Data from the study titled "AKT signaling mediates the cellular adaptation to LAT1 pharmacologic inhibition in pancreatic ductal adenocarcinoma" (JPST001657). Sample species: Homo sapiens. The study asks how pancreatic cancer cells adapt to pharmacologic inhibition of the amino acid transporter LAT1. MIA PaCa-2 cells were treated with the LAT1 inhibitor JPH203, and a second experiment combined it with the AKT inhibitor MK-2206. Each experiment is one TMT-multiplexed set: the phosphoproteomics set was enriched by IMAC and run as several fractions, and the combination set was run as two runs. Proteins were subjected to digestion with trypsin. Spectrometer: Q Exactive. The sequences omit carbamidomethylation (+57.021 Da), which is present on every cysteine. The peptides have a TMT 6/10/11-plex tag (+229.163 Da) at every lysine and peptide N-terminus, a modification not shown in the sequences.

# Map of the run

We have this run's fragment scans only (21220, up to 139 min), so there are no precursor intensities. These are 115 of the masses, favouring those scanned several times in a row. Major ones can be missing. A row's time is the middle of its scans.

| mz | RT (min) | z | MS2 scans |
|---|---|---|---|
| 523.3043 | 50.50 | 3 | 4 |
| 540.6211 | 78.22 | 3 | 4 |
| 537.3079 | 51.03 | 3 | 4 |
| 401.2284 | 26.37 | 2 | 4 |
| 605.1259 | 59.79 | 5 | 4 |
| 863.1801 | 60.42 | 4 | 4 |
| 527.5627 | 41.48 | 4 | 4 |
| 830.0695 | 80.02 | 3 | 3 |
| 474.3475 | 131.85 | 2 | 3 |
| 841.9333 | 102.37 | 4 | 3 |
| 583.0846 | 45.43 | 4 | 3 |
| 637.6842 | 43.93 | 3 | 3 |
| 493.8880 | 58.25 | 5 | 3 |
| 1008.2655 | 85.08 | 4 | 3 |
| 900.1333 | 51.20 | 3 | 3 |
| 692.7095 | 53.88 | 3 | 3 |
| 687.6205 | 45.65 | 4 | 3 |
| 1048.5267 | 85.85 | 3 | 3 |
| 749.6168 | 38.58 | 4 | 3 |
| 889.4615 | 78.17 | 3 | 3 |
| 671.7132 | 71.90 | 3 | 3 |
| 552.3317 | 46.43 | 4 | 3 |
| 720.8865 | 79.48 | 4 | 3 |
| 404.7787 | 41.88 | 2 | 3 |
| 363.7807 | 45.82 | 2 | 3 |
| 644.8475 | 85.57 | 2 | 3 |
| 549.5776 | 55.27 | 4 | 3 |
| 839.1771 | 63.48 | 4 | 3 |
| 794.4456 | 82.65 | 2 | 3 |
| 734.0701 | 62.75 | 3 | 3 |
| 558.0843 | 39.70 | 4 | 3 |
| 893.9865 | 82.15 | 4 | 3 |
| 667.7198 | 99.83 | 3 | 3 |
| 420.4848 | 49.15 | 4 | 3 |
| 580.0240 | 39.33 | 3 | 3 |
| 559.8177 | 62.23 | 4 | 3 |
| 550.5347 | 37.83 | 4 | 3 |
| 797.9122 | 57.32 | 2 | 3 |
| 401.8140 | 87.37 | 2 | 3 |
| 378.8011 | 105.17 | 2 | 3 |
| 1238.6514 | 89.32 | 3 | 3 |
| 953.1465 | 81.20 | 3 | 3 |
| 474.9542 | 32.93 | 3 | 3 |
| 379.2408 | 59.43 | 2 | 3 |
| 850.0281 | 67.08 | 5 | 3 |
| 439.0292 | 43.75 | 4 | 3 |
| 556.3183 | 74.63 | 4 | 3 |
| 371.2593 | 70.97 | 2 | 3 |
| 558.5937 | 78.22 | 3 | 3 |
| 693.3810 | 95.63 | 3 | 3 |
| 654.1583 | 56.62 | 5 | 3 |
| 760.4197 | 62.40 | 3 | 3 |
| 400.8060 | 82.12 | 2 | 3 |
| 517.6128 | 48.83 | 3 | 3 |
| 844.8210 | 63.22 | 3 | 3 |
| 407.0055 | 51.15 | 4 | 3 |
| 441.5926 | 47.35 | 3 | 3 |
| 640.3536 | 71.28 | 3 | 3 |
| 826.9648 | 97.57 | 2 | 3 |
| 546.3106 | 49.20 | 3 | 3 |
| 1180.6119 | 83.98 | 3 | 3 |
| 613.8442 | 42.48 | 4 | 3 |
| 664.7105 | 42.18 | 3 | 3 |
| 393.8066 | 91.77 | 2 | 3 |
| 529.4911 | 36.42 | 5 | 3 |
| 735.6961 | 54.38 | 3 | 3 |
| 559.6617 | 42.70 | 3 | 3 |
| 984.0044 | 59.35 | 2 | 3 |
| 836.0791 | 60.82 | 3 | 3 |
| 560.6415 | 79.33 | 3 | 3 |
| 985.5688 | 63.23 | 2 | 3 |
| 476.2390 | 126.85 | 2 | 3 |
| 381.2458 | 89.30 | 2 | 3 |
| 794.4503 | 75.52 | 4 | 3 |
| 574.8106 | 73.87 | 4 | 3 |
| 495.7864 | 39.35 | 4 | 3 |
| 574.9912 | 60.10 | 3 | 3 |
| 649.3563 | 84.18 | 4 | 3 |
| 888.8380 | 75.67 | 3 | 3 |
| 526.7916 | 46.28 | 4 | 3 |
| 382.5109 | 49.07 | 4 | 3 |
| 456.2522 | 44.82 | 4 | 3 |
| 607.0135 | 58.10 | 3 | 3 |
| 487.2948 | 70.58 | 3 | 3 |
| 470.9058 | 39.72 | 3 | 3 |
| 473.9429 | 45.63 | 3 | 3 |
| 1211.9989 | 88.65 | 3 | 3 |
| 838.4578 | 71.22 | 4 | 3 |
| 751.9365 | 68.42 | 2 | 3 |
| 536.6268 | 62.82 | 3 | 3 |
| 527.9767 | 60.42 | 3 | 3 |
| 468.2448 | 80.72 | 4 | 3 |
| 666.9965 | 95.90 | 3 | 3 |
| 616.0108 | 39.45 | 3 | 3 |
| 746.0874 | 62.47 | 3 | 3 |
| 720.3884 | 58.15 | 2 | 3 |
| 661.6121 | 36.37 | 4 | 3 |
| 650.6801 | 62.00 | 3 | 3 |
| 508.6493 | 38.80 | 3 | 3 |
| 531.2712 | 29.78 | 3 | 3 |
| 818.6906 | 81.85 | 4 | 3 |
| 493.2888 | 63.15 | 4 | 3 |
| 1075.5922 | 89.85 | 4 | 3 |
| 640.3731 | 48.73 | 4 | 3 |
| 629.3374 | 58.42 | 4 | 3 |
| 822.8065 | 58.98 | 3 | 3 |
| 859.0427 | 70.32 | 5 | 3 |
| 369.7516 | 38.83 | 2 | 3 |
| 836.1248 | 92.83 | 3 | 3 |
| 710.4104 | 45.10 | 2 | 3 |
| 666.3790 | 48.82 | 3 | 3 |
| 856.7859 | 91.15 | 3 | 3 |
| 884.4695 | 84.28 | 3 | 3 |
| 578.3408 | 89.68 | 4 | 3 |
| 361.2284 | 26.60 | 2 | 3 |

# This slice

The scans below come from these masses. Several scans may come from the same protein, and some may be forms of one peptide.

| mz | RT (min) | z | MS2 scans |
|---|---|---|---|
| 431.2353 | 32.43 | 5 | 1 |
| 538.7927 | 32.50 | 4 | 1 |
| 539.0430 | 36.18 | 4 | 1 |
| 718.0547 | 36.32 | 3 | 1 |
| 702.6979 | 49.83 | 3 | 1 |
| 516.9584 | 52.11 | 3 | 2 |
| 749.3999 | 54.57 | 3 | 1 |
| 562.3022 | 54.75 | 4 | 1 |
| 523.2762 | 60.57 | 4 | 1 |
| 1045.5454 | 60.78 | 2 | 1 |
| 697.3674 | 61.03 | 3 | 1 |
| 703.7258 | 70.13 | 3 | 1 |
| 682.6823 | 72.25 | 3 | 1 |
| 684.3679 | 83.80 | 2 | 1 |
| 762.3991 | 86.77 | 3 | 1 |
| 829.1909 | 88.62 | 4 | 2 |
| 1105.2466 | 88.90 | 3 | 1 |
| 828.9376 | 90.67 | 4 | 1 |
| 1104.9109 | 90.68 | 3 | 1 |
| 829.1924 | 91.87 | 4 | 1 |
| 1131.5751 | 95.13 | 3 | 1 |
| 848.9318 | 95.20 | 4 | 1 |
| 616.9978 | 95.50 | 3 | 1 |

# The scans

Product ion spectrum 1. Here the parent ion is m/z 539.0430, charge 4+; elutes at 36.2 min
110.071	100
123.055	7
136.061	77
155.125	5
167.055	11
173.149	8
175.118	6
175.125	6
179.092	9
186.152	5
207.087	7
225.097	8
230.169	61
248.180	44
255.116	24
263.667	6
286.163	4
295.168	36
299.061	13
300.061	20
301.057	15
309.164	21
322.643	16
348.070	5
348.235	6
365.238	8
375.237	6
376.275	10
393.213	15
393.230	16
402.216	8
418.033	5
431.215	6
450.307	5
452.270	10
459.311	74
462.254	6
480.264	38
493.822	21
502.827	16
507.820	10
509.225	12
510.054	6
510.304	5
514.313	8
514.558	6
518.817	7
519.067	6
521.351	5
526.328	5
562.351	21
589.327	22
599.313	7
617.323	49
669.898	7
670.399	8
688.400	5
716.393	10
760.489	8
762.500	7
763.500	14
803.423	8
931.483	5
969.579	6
Annotation:
m/z 376.275: y1
m/z 459.311: y4++
m/z 393.230: b1
m/z 480.264: b2
m/z 617.323: b3
m/z 309.164: b3++
m/z 716.393: b4
m/z 803.423: b5
m/z 402.216: b5++
m/z 931.483: b6
m/z 450.307: y4-H2O++
m/z 493.822: y5-H3PO4++
m/z 562.351: y6-H3PO4++
m/z 669.898: y8-H3PO4++
m/z 462.254: b2-H2O
m/z 599.313: b3-H2O
m/z 393.213: b5-H2O++
m/z 365.238: a1
m/z 452.270: a2
m/z 589.327: a3
m/z 688.400: a4
m/z 207.087: internal SH-H2O
m/z 225.097: internal SH
m/z 110.071: H immonium
m/z 230.169: whole tag
m/z 670.399: y8-H3PO4++ isotope
Call: YSHVSQHS[Phospho]PSKK isolated at M+1 (fairly confident, 90%)

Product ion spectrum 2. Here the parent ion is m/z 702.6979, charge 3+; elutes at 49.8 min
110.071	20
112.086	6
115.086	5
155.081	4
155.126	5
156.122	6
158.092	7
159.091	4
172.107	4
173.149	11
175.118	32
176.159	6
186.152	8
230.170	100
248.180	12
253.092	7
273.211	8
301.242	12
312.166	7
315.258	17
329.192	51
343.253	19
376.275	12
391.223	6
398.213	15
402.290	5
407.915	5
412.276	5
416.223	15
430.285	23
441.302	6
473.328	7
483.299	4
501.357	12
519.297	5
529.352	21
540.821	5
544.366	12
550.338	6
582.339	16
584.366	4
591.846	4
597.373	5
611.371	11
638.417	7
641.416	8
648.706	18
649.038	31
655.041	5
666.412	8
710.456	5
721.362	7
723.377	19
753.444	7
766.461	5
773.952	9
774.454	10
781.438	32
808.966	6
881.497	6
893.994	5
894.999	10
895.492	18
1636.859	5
Annotation:
m/z 175.118: y1
m/z 329.192: y3
m/z 343.253: b1
m/z 430.285: b2
m/z 529.352: b3
m/z 666.412: b4
m/z 781.438: b5
m/z 391.223: b5++
m/z 158.092: y1-NH3
m/z 312.166: y3-NH3
m/z 398.213: y4-H3PO4
m/z 723.377: y7-H3PO4
m/z 540.821: y8-H3PO4++
m/z 412.276: b2-H2O
m/z 315.258: a1
m/z 402.290: a2
m/z 501.357: a3
m/z 638.417: a4
m/z 753.444: a5
m/z 110.071: H immonium
m/z 112.086: R-NH3 immonium
m/z 230.170: whole tag
Call: LSVHDM[Oxidation]KPLDS[Phospho]PGR (confident, 99%)

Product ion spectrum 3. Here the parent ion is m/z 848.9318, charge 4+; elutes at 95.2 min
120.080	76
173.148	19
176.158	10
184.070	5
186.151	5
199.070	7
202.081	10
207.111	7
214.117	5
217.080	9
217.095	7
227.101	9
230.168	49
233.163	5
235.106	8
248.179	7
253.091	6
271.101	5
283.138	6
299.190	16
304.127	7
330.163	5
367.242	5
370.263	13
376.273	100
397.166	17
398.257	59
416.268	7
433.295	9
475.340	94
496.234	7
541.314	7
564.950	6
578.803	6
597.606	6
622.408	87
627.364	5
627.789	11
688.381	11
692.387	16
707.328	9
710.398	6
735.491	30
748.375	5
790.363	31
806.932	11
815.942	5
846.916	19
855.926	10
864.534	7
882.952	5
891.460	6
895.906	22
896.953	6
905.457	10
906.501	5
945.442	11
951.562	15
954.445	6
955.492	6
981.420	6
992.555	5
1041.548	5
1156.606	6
Annotation:
m/z 376.273: y1
m/z 475.340: y2
m/z 622.408: y3
m/z 735.491: y4
m/z 864.534: y5
m/z 951.562: y6
m/z 397.166: b1
m/z 496.234: b2
m/z 707.328: b4
m/z 627.789: b8++
m/z 954.445: b14++
m/z 398.257: b2-H3PO4
m/z 790.363: b5-H3PO4
m/z 1156.606: b8-H3PO4
m/z 578.803: b8-H3PO4++
m/z 748.375: b11-H3PO4++
m/z 855.926: b13-H3PO4++
m/z 895.906: b13-H2O++
m/z 905.457: b14-H3PO4++
m/z 945.442: b14-H2O++
m/z 184.070: internal NS-H2O
m/z 199.070: internal SE-H2O
m/z 202.081: internal NS
m/z 207.111: internal SF-CO
m/z 214.117: internal VN
m/z 217.080: internal SE
m/z 217.095: internal SF-H2O
m/z 235.106: internal SF
m/z 330.163: internal SEL
m/z 367.242: internal PLR
m/z 120.080: F immonium
m/z 230.168: whole tag
Call: S[Phospho]VPNT[Phospho]PLRPNQQSVVNSSFSELFVK (confident, 99%)

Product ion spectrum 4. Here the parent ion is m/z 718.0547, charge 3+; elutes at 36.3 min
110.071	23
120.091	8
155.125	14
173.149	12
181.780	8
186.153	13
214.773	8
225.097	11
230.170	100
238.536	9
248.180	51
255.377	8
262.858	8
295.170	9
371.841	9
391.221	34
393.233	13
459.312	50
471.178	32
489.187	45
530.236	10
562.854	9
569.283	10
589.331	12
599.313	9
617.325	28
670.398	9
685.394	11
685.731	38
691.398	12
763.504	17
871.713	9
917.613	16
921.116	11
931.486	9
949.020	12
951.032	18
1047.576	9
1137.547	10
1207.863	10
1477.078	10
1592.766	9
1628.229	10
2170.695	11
Annotation:
m/z 917.613: y4
m/z 459.312: y4++
m/z 393.233: b1
m/z 617.325: b3
m/z 931.486: b6
m/z 599.313: b3-H2O
m/z 569.283: b8-H3PO4++
m/z 589.331: a3
m/z 685.394: precursor-H3PO4+++
m/z 110.071: H immonium
m/z 230.170: whole tag
Call: YSHVSQHS[Phospho]PSKK (fairly confident, 90%)

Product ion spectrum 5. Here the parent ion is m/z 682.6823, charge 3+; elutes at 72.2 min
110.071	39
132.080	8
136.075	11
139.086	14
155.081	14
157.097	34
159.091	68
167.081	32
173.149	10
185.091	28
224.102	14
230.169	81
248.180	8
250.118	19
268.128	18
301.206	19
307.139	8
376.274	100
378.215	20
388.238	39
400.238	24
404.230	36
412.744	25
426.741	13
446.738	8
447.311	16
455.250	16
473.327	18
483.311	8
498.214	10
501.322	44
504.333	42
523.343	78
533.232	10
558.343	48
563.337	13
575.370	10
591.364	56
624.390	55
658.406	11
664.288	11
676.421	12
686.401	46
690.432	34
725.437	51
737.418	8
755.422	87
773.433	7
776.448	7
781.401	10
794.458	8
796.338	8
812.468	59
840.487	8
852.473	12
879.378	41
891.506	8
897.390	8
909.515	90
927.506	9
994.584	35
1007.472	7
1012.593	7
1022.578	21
Annotation: nothing assigned
Call: no reliable match

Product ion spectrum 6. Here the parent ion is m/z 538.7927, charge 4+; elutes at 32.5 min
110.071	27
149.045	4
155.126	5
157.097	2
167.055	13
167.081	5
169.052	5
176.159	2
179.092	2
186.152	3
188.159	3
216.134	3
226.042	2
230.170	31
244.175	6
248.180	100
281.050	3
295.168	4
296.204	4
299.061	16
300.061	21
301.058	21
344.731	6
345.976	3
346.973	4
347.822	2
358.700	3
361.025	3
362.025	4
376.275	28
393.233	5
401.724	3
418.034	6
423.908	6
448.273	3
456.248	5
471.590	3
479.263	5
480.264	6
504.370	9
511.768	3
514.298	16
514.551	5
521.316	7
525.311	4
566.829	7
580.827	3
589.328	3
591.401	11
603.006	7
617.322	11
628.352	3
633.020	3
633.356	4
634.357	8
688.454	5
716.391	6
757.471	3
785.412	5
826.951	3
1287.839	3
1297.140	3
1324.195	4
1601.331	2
Annotation:
m/z 376.275: y1
m/z 393.233: b1
m/z 480.264: b2
m/z 617.322: b3
m/z 716.391: b4
m/z 358.700: b4++
m/z 785.412: b5-H2O
m/z 589.328: a3
m/z 514.298: precursor-H3PO4++++
m/z 110.071: H immonium
m/z 230.170: whole tag
m/z 514.551: precursor-H3PO4++++ isotope
Call: YSHVSQHS[Phospho]PSKK (leaning, 65%) or YSHVSQHSPS[Phospho]KK (doubtful, 15%) or YSHVS[Phospho]QHSPSKK (doubtful, 10%)
The peaks do not settle the modification site.

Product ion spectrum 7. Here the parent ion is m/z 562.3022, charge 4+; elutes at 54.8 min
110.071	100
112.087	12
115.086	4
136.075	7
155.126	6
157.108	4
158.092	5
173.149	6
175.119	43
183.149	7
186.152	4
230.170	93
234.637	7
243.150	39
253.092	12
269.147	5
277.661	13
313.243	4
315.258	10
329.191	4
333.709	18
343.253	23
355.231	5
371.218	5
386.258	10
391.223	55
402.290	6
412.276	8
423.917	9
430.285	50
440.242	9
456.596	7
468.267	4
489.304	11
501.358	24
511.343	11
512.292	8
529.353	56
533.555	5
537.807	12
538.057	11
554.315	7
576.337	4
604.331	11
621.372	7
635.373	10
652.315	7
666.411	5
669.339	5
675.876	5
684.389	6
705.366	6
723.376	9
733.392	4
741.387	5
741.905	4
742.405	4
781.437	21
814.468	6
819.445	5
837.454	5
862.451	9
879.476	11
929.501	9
Against scan 2, this peptide measures about 140.11 Da heavier. The peaks in common include scan 2's b1, b2, b3, b4, b5, b5++ and y1.
Annotation:
m/z 175.119: y1
m/z 243.150: y4++
m/z 343.253: b1
m/z 430.285: b2
m/z 529.353: b3
m/z 666.411: b4
m/z 333.709: b4++
m/z 781.437: b5
m/z 391.223: b5++
m/z 635.373: b7++
m/z 423.917: b7+++
m/z 157.108: y1-H2O
m/z 158.092: y1-NH3
m/z 371.218: y3-NH3
m/z 468.267: y4-NH3
m/z 234.637: y4-NH3++
m/z 554.315: y5-H3PO4
m/z 277.661: y5-H3PO4++
m/z 669.339: y6-H3PO4
m/z 879.476: y8-H3PO4
m/z 440.242: y8-H3PO4++
m/z 684.389: y10-H3PO4++
m/z 741.905: y11-H3PO4++
m/z 412.276: b2-H2O
m/z 511.343: b3-H2O
m/z 315.258: a1
m/z 402.290: a2
m/z 501.358: a3
m/z 537.807: precursor-H3PO4++++
m/z 253.092: internal HD
m/z 489.304: internal MK
m/z 604.331: internal DMK
m/z 741.387: internal HDMK
m/z 110.071: H immonium
m/z 112.087: R-NH3 immonium
m/z 230.170: whole tag
m/z 538.057: precursor-H3PO4++++ isotope
m/z 742.405: y11-H3PO4++ isotope
Call: LSVHDMKPLDS[Phospho]PGRR (confident, 99%)

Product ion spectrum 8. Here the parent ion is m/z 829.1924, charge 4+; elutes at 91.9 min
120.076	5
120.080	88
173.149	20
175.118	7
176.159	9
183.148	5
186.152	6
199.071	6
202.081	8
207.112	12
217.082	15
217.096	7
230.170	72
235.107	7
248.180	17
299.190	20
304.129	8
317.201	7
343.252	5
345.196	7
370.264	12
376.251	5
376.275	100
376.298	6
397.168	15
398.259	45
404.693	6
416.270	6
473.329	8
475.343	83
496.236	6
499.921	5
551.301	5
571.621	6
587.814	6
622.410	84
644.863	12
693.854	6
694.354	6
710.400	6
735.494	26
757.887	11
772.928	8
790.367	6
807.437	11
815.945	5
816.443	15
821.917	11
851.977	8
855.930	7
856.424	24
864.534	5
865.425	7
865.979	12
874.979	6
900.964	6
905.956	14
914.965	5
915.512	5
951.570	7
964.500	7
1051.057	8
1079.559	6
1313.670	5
Against scan 3, the neutral mass is about 78.96 Da lighter. The peaks in common include that scan's b1, b2, y1, y2, y3, y4, y5 and y6. Shifted by that mass, divided by the ion's charge: that scan's b14++ to 914.965.
Annotation:
m/z 376.275: y1
m/z 475.343: y2
m/z 622.410: y3
m/z 735.494: y4
m/z 864.534: y5
m/z 951.570: y6
m/z 397.168: b1
m/z 496.236: b2
m/z 587.814: b8++
m/z 693.854: b10++
m/z 757.887: b11++
m/z 821.917: b12++
m/z 865.425: b13++
m/z 914.965: b14++
m/z 964.500: b15++
m/z 398.259: b2-H3PO4
m/z 710.400: b5-H3PO4
m/z 790.367: b5-H2O
m/z 644.863: b10-H3PO4++
m/z 772.928: b12-H3PO4++
m/z 816.443: b13-H3PO4++
m/z 856.424: b13-H2O++
m/z 865.979: b14-H3PO4++
m/z 905.956: b14-H2O++
m/z 915.512: b15-H3PO4++
m/z 199.071: internal SE-H2O
m/z 202.081: internal NS
m/z 207.112: internal SF-CO
m/z 217.082: internal SE
m/z 217.096: internal SF-H2O
m/z 235.107: internal SF
m/z 120.080: F immonium
m/z 230.170: whole tag
m/z 694.354: b10++ isotope
Call: S[Phospho]VPNTPLRPN[Deamidated]QQSVVNSSFSELFVK (fairly confident, 90%)

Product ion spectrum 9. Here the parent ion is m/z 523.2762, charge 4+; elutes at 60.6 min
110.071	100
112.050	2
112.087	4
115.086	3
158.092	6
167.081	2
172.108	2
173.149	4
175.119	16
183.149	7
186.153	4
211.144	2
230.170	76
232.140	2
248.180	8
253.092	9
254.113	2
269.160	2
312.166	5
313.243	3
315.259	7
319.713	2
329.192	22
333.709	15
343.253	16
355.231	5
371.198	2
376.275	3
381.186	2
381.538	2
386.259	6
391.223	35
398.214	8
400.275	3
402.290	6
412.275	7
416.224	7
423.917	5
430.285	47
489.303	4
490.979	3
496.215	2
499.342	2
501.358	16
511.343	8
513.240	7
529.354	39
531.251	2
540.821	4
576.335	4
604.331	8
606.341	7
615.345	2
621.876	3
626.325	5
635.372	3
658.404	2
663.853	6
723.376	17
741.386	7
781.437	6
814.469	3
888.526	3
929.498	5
Relative to scan 2, this peptide measures about 16.00 Da lighter. The peaks in common include that scan's b1, b2, b3, b5, b5++, y1 and y3.
Annotation:
m/z 175.119: y1
m/z 232.140: y2
m/z 329.192: y3
m/z 343.253: b1
m/z 430.285: b2
m/z 529.354: b3
m/z 333.709: b4++
m/z 781.437: b5
m/z 391.223: b5++
m/z 635.372: b7++
m/z 423.917: b7+++
m/z 158.092: y1-NH3
m/z 312.166: y3-NH3
m/z 398.214: y4-H3PO4
m/z 513.240: y5-H3PO4
m/z 626.325: y6-H3PO4
m/z 723.376: y7-H3PO4
m/z 540.821: y8-H3PO4++
m/z 606.341: y9-H3PO4++
m/z 663.853: y10-H3PO4++
m/z 412.275: b2-H2O
m/z 511.343: b3-H2O
m/z 315.259: a1
m/z 402.290: a2
m/z 501.358: a3
m/z 183.149: internal PL-CO
m/z 211.144: internal PL
m/z 253.092: internal HD
m/z 489.303: internal MK
m/z 604.331: internal DMK
m/z 741.386: internal HDMK
m/z 110.071: H immonium
m/z 112.087: R-NH3 immonium
m/z 230.170: whole tag
Call: LSVHDMKPLDS[Phospho]PGR (confident, 99%)

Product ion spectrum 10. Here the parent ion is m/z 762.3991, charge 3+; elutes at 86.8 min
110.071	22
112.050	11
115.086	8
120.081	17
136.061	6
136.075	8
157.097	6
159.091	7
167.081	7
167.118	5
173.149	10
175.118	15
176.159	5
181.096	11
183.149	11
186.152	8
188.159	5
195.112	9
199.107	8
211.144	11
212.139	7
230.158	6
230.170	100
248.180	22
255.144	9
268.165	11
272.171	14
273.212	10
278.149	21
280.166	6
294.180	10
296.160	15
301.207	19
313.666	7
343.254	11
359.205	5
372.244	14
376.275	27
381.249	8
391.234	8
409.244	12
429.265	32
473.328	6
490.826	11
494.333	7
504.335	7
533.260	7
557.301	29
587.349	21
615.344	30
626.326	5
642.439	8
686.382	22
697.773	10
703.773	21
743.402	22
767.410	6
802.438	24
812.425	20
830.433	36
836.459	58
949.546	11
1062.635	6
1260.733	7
Annotation:
m/z 175.118: y1
m/z 272.171: y2
m/z 359.205: y3
m/z 557.301: y5
m/z 301.207: b1
m/z 372.244: b2
m/z 429.265: b3
m/z 615.344: b4
m/z 686.382: b5
m/z 743.402: b6
m/z 830.433: b7
m/z 255.144: y2-NH3
m/z 626.326: y6-H3PO4
m/z 313.666: y6-H3PO4++
m/z 836.459: y8-H3PO4
m/z 949.546: y9-H3PO4
m/z 1062.635: y10-H3PO4
m/z 1260.733: y12-H3PO4
m/z 812.425: b7-H2O
m/z 273.212: a1
m/z 587.349: a4
m/z 802.438: a7
m/z 167.118: internal PP-CO
m/z 181.096: internal PT-H2O
m/z 183.149: internal LP-CO
m/z 195.112: internal PP
m/z 199.107: internal PT
m/z 211.144: internal LP
m/z 278.149: internal PPT-H2O
m/z 296.160: internal PPT
m/z 409.244: internal PPTL
m/z 159.091: W immonium
m/z 230.170: whole tag
Call: AAGWAGSPPTLLPLS[Phospho]PTSPR (confident, 98%)

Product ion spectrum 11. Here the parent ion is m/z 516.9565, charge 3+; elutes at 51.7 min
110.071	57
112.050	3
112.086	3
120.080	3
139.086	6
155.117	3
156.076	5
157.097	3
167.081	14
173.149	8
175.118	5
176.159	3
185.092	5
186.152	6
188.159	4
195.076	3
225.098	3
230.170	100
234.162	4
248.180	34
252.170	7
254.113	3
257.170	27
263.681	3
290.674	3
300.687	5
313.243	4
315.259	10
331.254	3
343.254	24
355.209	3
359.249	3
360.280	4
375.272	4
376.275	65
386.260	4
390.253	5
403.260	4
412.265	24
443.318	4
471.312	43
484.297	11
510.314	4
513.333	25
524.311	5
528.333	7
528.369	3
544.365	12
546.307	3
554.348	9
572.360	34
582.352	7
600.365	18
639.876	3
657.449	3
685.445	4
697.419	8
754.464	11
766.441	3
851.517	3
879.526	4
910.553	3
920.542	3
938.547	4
Annotation:
m/z 376.275: y1
m/z 513.333: y2
m/z 257.170: y2++
m/z 600.365: y3
m/z 300.687: y3++
m/z 697.419: y4
m/z 343.254: b1
m/z 471.312: b2
m/z 572.360: b3
m/z 685.445: b4
m/z 359.249: y1-NH3
m/z 582.352: y3-H2O
m/z 766.441: y5-H3PO4
m/z 879.526: y6-H3PO4
m/z 554.348: b3-H2O
m/z 754.464: b5-H3PO4
m/z 851.517: b6-H3PO4
m/z 938.547: b7-H3PO4
m/z 315.259: a1
m/z 443.318: a2
m/z 544.365: a3
m/z 657.449: a4
m/z 484.297: precursor-H3PO4+++
m/z 157.097: internal PS-CO
m/z 167.081: internal PS-H2O
m/z 185.092: internal PS
m/z 225.098: internal SH
m/z 110.071: H immonium
m/z 230.170: whole tag
Call: LQTLS[Phospho]PSHK (confident, 99%)

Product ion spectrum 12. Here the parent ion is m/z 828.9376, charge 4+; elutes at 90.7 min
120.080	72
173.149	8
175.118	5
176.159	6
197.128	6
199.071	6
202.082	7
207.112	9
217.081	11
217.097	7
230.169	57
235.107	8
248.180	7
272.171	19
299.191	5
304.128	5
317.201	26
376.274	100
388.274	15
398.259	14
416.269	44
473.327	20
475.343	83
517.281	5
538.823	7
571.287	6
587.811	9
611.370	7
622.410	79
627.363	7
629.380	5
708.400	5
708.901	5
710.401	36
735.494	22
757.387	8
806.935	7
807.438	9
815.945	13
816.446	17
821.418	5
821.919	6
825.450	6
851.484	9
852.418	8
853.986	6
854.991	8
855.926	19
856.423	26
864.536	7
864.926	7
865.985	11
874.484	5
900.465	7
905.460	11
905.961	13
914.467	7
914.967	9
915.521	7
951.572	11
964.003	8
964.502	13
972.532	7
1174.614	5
Relative to scan 3, the neutral mass is about 79.98 Da lighter. Recurring here: scan 3's y1, y2, y3, y4, y5 and y6. Shifted by that mass, divided by the ion's charge: that scan's b4 to 627.363, b8++ to 587.811, b14++ to 914.467.
Annotation:
m/z 376.274: y1
m/z 475.343: y2
m/z 622.410: y3
m/z 735.494: y4
m/z 864.536: y5
m/z 951.572: y6
m/z 317.201: b1
m/z 416.269: b2
m/z 627.363: b4
m/z 1174.614: b8
m/z 587.811: b8++
m/z 757.387: b11++
m/z 821.418: b12++
m/z 864.926: b13++
m/z 914.467: b14++
m/z 964.003: b15++
m/z 398.259: b2-H2O
m/z 710.401: b5-H3PO4
m/z 538.823: b8-H3PO4++
m/z 708.400: b11-H3PO4++
m/z 815.945: b13-H3PO4++
m/z 855.926: b13-H2O++
m/z 856.423: b13-NH3++
m/z 905.460: b14-H2O++
m/z 905.961: b14-NH3++
m/z 388.274: a2
m/z 197.128: internal VP
m/z 199.071: internal SE-H2O
m/z 202.082: internal NS
m/z 207.112: internal SF-CO
m/z 217.081: internal SE
m/z 217.097: internal SF-H2O
m/z 235.107: internal SF
m/z 120.080: F immonium
m/z 230.169: whole tag
m/z 708.901: b11-H3PO4++ isotope
m/z 816.446: b13-H3PO4++ isotope
m/z 821.919: b12++ isotope
m/z 914.967: b14++ isotope
m/z 964.502: b15++ isotope
Call: SVPNT[Phospho]PLRPNQQSVVNSSFSELFVK (confident, 99%)

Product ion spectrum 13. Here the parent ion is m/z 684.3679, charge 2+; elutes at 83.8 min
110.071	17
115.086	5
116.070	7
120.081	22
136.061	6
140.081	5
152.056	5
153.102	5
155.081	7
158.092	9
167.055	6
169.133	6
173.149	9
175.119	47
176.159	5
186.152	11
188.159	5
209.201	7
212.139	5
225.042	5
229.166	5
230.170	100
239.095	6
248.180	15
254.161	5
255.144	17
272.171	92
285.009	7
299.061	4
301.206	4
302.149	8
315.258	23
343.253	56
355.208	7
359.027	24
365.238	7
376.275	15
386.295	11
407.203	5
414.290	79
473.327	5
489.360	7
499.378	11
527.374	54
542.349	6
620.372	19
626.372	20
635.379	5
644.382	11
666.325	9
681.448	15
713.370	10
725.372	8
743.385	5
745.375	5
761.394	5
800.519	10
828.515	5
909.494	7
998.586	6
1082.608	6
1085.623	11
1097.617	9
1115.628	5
Annotation:
m/z 175.119: y1
m/z 272.171: y2
m/z 343.253: b1
m/z 414.290: b2
m/z 527.374: b3
m/z 681.448: b5
m/z 828.515: b6
m/z 158.092: y1-NH3
m/z 254.161: y2-H2O
m/z 255.144: y2-NH3
m/z 355.208: y3-H3PO4
m/z 743.385: y7-H3PO4
m/z 998.586: b8-H3PO4
m/z 315.258: a1
m/z 386.295: a2
m/z 499.378: a3
m/z 800.519: a6
m/z 635.379: precursor-H3PO4++
m/z 155.081: internal PG
m/z 302.149: internal PGF
m/z 120.081: F immonium
m/z 230.170: whole tag
Call: LALPGFST[Phospho]PR (confident, 98%)

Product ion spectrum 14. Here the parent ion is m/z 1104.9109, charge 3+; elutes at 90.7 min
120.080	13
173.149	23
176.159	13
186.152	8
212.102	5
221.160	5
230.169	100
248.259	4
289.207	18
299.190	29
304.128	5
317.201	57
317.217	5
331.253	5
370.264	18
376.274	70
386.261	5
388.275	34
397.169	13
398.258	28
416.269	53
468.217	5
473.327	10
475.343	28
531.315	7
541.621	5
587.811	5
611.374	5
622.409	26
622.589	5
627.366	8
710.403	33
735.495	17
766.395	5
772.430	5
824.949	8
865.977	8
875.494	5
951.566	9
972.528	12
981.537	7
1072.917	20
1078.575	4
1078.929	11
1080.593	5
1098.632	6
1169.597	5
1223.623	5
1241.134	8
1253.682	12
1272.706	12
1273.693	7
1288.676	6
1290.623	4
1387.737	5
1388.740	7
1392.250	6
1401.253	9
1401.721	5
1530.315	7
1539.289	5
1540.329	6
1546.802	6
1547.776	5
The same neutral mass as scan 12, in a different charge state and at about the same time. Shared peaks include scan 12's b2, b4, b8++, y1, y2, y3, y4 and y6.
Annotation:
m/z 376.274: y1
m/z 475.343: y2
m/z 622.409: y3
m/z 735.495: y4
m/z 951.566: y6
m/z 1098.632: y7
m/z 1272.706: y9
m/z 317.201: b1
m/z 416.269: b2
m/z 627.366: b4
m/z 587.811: b8++
m/z 398.258: b2-H2O
m/z 710.403: b5-H3PO4
m/z 772.430: b12-H3PO4++
m/z 289.207: a1
m/z 388.275: a2
m/z 212.102: internal PN
m/z 468.217: internal PNQQ
m/z 120.080: F immonium
m/z 230.169: whole tag
Call: SVPNT[Phospho]PLRPNQQSVVNSSFSELFVK (fairly confident, 90%)

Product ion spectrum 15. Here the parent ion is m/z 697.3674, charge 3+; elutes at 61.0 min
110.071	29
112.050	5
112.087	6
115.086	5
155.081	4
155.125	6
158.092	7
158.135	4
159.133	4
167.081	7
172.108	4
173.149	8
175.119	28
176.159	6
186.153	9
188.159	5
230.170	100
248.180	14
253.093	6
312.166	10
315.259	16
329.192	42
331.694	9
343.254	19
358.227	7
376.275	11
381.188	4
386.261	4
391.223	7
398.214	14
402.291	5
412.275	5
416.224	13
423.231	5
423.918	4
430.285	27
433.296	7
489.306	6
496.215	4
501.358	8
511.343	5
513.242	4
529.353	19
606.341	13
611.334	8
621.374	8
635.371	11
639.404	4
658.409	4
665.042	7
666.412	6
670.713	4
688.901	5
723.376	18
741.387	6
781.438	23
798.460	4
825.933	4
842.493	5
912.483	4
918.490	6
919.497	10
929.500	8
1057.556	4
Same neutral mass as scan 9, in a different charge state and at about the same time. Recurring here: that scan's b1, b2, b3, b5, b5++, b7++, y1 and y3.
Annotation:
m/z 175.119: y1
m/z 329.192: y3
m/z 343.254: b1
m/z 430.285: b2
m/z 529.353: b3
m/z 666.412: b4
m/z 781.438: b5
m/z 391.223: b5++
m/z 912.483: b6
m/z 635.371: b7++
m/z 158.092: y1-NH3
m/z 312.166: y3-NH3
m/z 398.214: y4-H3PO4
m/z 513.242: y5-H3PO4
m/z 723.376: y7-H3PO4
m/z 606.341: y9-H3PO4++
m/z 412.275: b2-H2O
m/z 511.343: b3-H2O
m/z 315.259: a1
m/z 402.291: a2
m/z 501.358: a3
m/z 155.081: internal PG
m/z 253.093: internal HD
m/z 489.306: internal MK
m/z 741.387: internal HDMK
m/z 110.071: H immonium
m/z 112.087: R-NH3 immonium
m/z 230.170: whole tag
Call: LSVHDMKPLDS[Phospho]PGR (confident, 99%)

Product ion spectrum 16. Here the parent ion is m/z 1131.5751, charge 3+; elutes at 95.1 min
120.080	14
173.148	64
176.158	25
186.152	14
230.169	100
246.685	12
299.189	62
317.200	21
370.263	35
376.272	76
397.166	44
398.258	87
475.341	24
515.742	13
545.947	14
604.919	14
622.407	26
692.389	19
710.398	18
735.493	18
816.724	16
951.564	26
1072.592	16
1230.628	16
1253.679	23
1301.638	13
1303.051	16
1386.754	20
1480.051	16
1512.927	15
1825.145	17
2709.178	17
Annotation:
m/z 376.272: y1
m/z 475.341: y2
m/z 622.407: y3
m/z 735.493: y4
m/z 951.564: y6
m/z 1386.754: y10
m/z 397.166: b1
m/z 398.258: b2-H3PO4
m/z 710.398: b5-H3PO4
m/z 120.080: F immonium
m/z 230.169: whole tag
Call: S[Phospho]VPNTPLRPNQQS[Phospho]VVNSSFSELFVK (tentative, 50%) or S[Phospho]VPNTPLRPNQQSVVNSS[Phospho]FSELFVK (doubtful, 15%) or S[Phospho]VPNTPLRPNQQSVVNS[Phospho]SFSELFVK (doubtful, 10%) or S[Phospho]VPNT[Phospho]PLRPNQQSVVNSSFSELFVK (doubtful, 5%) or other (doubtful, 20%)
The peaks do not settle the modification site.

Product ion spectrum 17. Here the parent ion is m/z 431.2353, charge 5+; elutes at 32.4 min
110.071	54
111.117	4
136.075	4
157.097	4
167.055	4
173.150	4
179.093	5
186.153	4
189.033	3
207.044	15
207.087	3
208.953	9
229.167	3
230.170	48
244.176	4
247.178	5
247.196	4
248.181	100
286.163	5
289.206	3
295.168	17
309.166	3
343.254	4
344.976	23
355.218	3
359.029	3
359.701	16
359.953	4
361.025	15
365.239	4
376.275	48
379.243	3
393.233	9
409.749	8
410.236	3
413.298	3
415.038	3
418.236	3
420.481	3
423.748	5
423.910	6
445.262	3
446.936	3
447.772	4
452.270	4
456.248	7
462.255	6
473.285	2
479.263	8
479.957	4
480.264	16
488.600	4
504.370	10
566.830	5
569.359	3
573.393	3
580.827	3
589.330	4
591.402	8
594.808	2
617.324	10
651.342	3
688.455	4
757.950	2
Annotation:
m/z 376.275: y1
m/z 393.233: b1
m/z 480.264: b2
m/z 617.324: b3
m/z 309.166: b3++
m/z 462.255: b2-H2O
m/z 365.239: a1
m/z 452.270: a2
m/z 589.330: a3
m/z 110.071: H immonium
m/z 136.075: Y immonium
m/z 230.170: whole tag
Call: YSHVSQHS[Phospho]PSKK (leaning, 70%) or YSHVS[Phospho]QHSPSKK (doubtful, 10%) or YSHVSQHSPS[Phospho]KK (doubtful, 10%)
The peaks do not settle the modification site.

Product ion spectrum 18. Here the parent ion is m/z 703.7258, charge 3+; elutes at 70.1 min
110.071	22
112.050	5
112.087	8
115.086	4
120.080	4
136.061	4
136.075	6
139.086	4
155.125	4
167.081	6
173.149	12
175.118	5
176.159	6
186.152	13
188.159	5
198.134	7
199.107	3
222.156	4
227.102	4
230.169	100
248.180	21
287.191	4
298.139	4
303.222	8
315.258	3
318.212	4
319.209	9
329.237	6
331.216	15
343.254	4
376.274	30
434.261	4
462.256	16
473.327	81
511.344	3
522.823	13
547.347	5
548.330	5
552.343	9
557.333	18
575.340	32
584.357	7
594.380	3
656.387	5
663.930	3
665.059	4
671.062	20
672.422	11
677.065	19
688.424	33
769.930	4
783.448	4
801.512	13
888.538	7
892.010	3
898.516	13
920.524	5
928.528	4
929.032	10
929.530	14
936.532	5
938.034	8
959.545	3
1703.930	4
Annotation:
m/z 376.274: y1
m/z 473.327: y2
m/z 672.422: y4
m/z 898.516: y6
m/z 331.216: b1
m/z 462.256: b2
m/z 575.340: b3
m/z 688.424: b4
m/z 801.512: b5
m/z 888.538: b6
m/z 522.823: b7++
m/z 584.357: y3-NH3
m/z 783.448: y5-H2O
m/z 557.333: b3-H2O
m/z 769.930: b12-H3PO4++
m/z 303.222: a1
m/z 434.261: a2
m/z 547.347: a3
m/z 671.062: precursor-H3PO4+++
m/z 199.107: internal PE-CO
m/z 227.102: internal PE
m/z 298.139: internal PEA
m/z 112.087: R-NH3 immonium
m/z 230.169: whole tag
Call: TMLLLSRS[Phospho]PEAQPK (confident, 99%)

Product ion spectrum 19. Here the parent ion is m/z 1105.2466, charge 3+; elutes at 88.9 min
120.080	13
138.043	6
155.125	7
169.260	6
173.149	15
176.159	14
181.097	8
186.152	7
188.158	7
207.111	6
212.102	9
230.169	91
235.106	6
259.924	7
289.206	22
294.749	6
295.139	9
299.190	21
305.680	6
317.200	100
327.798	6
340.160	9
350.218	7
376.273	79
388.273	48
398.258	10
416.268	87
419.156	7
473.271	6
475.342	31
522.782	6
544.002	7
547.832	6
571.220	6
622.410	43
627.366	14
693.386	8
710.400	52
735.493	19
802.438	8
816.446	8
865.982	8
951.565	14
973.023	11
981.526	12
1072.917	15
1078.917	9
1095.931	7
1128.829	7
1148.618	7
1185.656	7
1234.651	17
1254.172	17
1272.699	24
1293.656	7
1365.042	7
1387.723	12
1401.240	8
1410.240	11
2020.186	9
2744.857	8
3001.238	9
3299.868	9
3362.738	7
Annotation:
m/z 376.273: y1
m/z 475.342: y2
m/z 622.410: y3
m/z 735.493: y4
m/z 951.565: y6
m/z 1185.656: y8
m/z 1272.699: y9
m/z 1387.723: y10
m/z 1293.656: y20++
m/z 317.200: b1
m/z 416.268: b2
m/z 627.366: b4
m/z 547.832: b8++
m/z 398.258: b2-H2O
m/z 710.400: b5-H2O
m/z 289.206: a1
m/z 388.273: a2
m/z 207.111: internal SF-CO
m/z 212.102: internal PN
m/z 235.106: internal SF
m/z 340.160: internal PNQ
m/z 120.080: F immonium
m/z 230.169: whole tag
Call: SVPNTPLRPNQQS[Phospho]VVN[Deamidated]SSFSELFVK (tentative, 45%) or SVPNTPLRPN[Deamidated]QQS[Phospho]VVNSSFSELFVK (doubtful, 25%) or SVPNTPLRPNQQ[Deamidated]S[Phospho]VVNSSFSELFVK (doubtful, 10%) or SVPNTPLRPNQ[Deamidated]QS[Phospho]VVNSSFSELFVK (doubtful, 10%) or other (doubtful, 10%)

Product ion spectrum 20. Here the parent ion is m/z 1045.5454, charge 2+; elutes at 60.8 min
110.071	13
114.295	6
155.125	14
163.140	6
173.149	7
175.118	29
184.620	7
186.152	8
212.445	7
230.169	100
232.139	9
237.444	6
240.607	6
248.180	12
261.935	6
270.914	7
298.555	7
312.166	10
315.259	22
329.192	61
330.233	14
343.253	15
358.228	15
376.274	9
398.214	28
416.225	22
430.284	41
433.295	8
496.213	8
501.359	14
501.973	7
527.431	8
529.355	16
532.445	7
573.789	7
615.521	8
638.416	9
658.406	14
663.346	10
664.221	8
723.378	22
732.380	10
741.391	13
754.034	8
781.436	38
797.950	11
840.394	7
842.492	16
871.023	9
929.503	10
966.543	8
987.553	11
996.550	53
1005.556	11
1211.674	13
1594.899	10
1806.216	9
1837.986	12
Same neutral mass as scan 9, at another charge and at about the same time. Shared peaks include scan 9's b1, b2, b3, b5, y1, y2 and y3.
Annotation:
m/z 175.118: y1
m/z 232.139: y2
m/z 329.192: y3
m/z 343.253: b1
m/z 430.284: b2
m/z 529.355: b3
m/z 781.436: b5
m/z 1594.899: b10
m/z 797.950: b10++
m/z 312.166: y3-NH3
m/z 398.214: y4-H3PO4
m/z 723.378: y7-H3PO4
m/z 1211.674: y9-H3PO4
m/z 732.380: y11-H3PO4++
m/z 315.259: a1
m/z 501.359: a3
m/z 996.550: precursor-H3PO4++
m/z 741.391: internal HDMK
m/z 110.071: H immonium
m/z 230.169: whole tag
Call: LSVHDMKPLDS[Phospho]PGR (confident, 99%)

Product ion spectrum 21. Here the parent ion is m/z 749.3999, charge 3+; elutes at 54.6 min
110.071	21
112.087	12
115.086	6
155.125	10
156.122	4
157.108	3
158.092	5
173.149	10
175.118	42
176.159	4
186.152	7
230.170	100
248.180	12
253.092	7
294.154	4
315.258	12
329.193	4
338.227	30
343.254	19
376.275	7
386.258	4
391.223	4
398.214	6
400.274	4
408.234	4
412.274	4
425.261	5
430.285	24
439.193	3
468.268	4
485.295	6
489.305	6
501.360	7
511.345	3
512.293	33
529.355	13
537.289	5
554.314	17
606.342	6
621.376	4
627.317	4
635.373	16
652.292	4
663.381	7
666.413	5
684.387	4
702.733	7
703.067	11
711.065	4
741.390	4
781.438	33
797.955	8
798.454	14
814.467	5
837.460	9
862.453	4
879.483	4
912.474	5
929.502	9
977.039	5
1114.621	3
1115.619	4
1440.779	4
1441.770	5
The same neutral mass as scan 7, at another charge and at about the same time. Recurring here: that scan's b1, b2, b3, b4, b5, b5++, b7++ and y1.
Annotation:
m/z 175.118: y1
m/z 485.295: y4
m/z 652.292: y5
m/z 343.254: b1
m/z 430.285: b2
m/z 529.355: b3
m/z 666.413: b4
m/z 781.438: b5
m/z 391.223: b5++
m/z 912.474: b6
m/z 635.373: b7++
m/z 797.955: b10++
m/z 157.108: y1-H2O
m/z 158.092: y1-NH3
m/z 468.268: y4-NH3
m/z 554.314: y5-H3PO4
m/z 879.483: y8-H3PO4
m/z 684.387: y10-H3PO4++
m/z 412.274: b2-H2O
m/z 511.345: b3-H2O
m/z 315.258: a1
m/z 501.360: a3
m/z 439.193: internal SVHD
m/z 741.390: internal HDMK
m/z 110.071: H immonium
m/z 112.087: R-NH3 immonium
m/z 230.170: whole tag
m/z 798.454: b10++ isotope
Call: LSVHDMKPLDS[Phospho]PGRR (confident, 99%)

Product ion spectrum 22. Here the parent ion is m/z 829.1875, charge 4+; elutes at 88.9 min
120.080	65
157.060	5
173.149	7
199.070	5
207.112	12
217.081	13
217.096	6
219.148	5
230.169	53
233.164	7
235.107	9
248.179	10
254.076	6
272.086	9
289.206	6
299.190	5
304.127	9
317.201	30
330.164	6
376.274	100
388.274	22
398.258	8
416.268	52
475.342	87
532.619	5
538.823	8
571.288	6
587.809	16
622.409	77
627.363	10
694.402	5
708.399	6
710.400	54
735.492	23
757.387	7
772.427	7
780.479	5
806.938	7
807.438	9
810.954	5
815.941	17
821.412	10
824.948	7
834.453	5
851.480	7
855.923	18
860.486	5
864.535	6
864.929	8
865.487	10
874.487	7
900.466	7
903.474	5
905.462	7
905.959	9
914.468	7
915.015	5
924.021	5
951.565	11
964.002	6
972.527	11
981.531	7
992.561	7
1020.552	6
Annotation:
m/z 376.274: y1
m/z 475.342: y2
m/z 622.409: y3
m/z 735.492: y4
m/z 864.535: y5
m/z 951.565: y6
m/z 317.201: b1
m/z 416.268: b2
m/z 627.363: b4
m/z 587.809: b8++
m/z 757.387: b11++
m/z 821.412: b12++
m/z 864.929: b13++
m/z 914.468: b14++
m/z 964.002: b15++
m/z 398.258: b2-H2O
m/z 710.400: b5-H3PO4
m/z 538.823: b8-H3PO4++
m/z 708.399: b11-H3PO4++
m/z 772.427: b12-H3PO4++
m/z 815.941: b13-H3PO4++
m/z 855.923: b13-H2O++
m/z 905.462: b14-H2O++
m/z 905.959: b14-NH3++
m/z 915.015: b15-H3PO4++
m/z 972.527: b16-H3PO4++
m/z 289.206: a1
m/z 388.274: a2
m/z 199.070: internal SE-H2O
m/z 207.112: internal SF-CO
m/z 217.081: internal SE
m/z 217.096: internal SF-H2O
m/z 235.107: internal SF
m/z 330.164: internal SEL
m/z 120.080: F immonium
m/z 230.169: whole tag
Call: SVPNT[Phospho]PLRPNQQSVVN[Deamidated]SSFSELFVK (tentative, 50%) or SVPNT[Phospho]PLRPNQQSVVNSSFSELFVK isolated at M+1 (tentative, 40%)
Deamidation and a 13C precursor both add about 1 Da.

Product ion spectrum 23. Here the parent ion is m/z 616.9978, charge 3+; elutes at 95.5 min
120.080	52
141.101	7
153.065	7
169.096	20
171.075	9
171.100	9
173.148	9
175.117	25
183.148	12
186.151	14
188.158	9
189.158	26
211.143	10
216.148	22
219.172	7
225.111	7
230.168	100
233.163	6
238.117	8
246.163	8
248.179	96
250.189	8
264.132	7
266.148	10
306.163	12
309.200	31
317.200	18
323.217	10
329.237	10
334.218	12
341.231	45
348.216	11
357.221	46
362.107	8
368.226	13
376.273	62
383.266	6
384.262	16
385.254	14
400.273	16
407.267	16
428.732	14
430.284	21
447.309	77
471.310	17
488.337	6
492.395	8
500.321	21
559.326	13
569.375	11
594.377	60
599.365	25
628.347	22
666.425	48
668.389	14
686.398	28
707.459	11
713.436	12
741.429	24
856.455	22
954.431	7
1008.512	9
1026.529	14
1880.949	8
Annotation:
m/z 376.273: y1
m/z 447.309: y2
m/z 594.377: y3
m/z 707.459: y4
m/z 317.200: b1
m/z 430.284: b2
m/z 559.326: b3
m/z 954.431: b6
m/z 628.347: b4-H3PO4
m/z 741.429: b5-H3PO4
m/z 856.455: b6-H3PO4
m/z 120.080: F immonium
m/z 230.168: whole tag
Call: SLES[Phospho]LDTSLFAK (confident, 99%)

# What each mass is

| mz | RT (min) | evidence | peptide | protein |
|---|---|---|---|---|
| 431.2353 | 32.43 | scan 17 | YSHVSQHS[Phospho]PSKK (site uncertain) | PDCD11 |
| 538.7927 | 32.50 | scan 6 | YSHVSQHS[Phospho]PSKK (site uncertain) | PDCD11 |
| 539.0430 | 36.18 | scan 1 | YSHVSQHS[Phospho]PSKK isolated at M+1 | PDCD11 |
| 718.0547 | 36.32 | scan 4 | YSHVSQHS[Phospho]PSKK | PDCD11 |
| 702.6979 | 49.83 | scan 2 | LSVHDM[Oxidation]KPLDS[Phospho]PGR | TRIP11 |
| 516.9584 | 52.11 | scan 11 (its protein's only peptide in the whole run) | LQTLS[Phospho]PSHK | ZC2HC1A (rests on one peptide) |
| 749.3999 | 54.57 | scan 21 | LSVHDMKPLDS[Phospho]PGRR | TRIP11 |
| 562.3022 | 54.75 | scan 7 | LSVHDMKPLDS[Phospho]PGRR | TRIP11 |
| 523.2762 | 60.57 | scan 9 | LSVHDMKPLDS[Phospho]PGR | TRIP11 |
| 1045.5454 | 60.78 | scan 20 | LSVHDMKPLDS[Phospho]PGR | TRIP11 |
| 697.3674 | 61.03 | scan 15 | LSVHDMKPLDS[Phospho]PGR | TRIP11 |
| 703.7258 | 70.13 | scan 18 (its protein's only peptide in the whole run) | TMLLLSRS[Phospho]PEAQPK | ADAR (rests on one peptide) |
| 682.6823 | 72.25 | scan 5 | no label | - |
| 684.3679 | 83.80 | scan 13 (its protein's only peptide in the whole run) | LALPGFST[Phospho]PR | ASAP1 (rests on one peptide) |
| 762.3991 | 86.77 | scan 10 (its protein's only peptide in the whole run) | AAGWAGSPPTLLPLS[Phospho]PTSPR | HACD1 (rests on one peptide) |
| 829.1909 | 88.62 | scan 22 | SVPNT[Phospho]PLRPNQQSVVN[Deamidated]SSFSELFVK (uncertain) | TRIP11 |
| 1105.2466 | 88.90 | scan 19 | SVPNTPLRPNQQS[Phospho]VVN[Deamidated]SSFSELFVK (uncertain) | TRIP11 |
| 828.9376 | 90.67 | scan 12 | SVPNT[Phospho]PLRPNQQSVVNSSFSELFVK | TRIP11 |
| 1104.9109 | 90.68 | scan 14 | SVPNT[Phospho]PLRPNQQSVVNSSFSELFVK | TRIP11 |
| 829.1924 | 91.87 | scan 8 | S[Phospho]VPNTPLRPN[Deamidated]QQSVVNSSFSELFVK | TRIP11 |
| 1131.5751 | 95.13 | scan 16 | S[Phospho]VPNTPLRPNQQS[Phospho]VVNSSFSELFVK (only a guess) | TRIP11, if the peptide is right |
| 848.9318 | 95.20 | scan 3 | S[Phospho]VPNT[Phospho]PLRPNQQSVVNSSFSELFVK | TRIP11 |
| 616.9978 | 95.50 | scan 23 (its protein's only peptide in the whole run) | SLES[Phospho]LDTSLFAK | SF3A3 (rests on one peptide) |

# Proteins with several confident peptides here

- Scans 2, 3, 7, 8, 9, 12, 14, 15, 19, 20, 21 and 22: 3 peptides of Thyroid receptor-interacting protein 11 (TRIP11, Q15643). These scans cover residues 1842-1866 and 1881-1895 of its 1979 residues. Scan 16 may belong here too.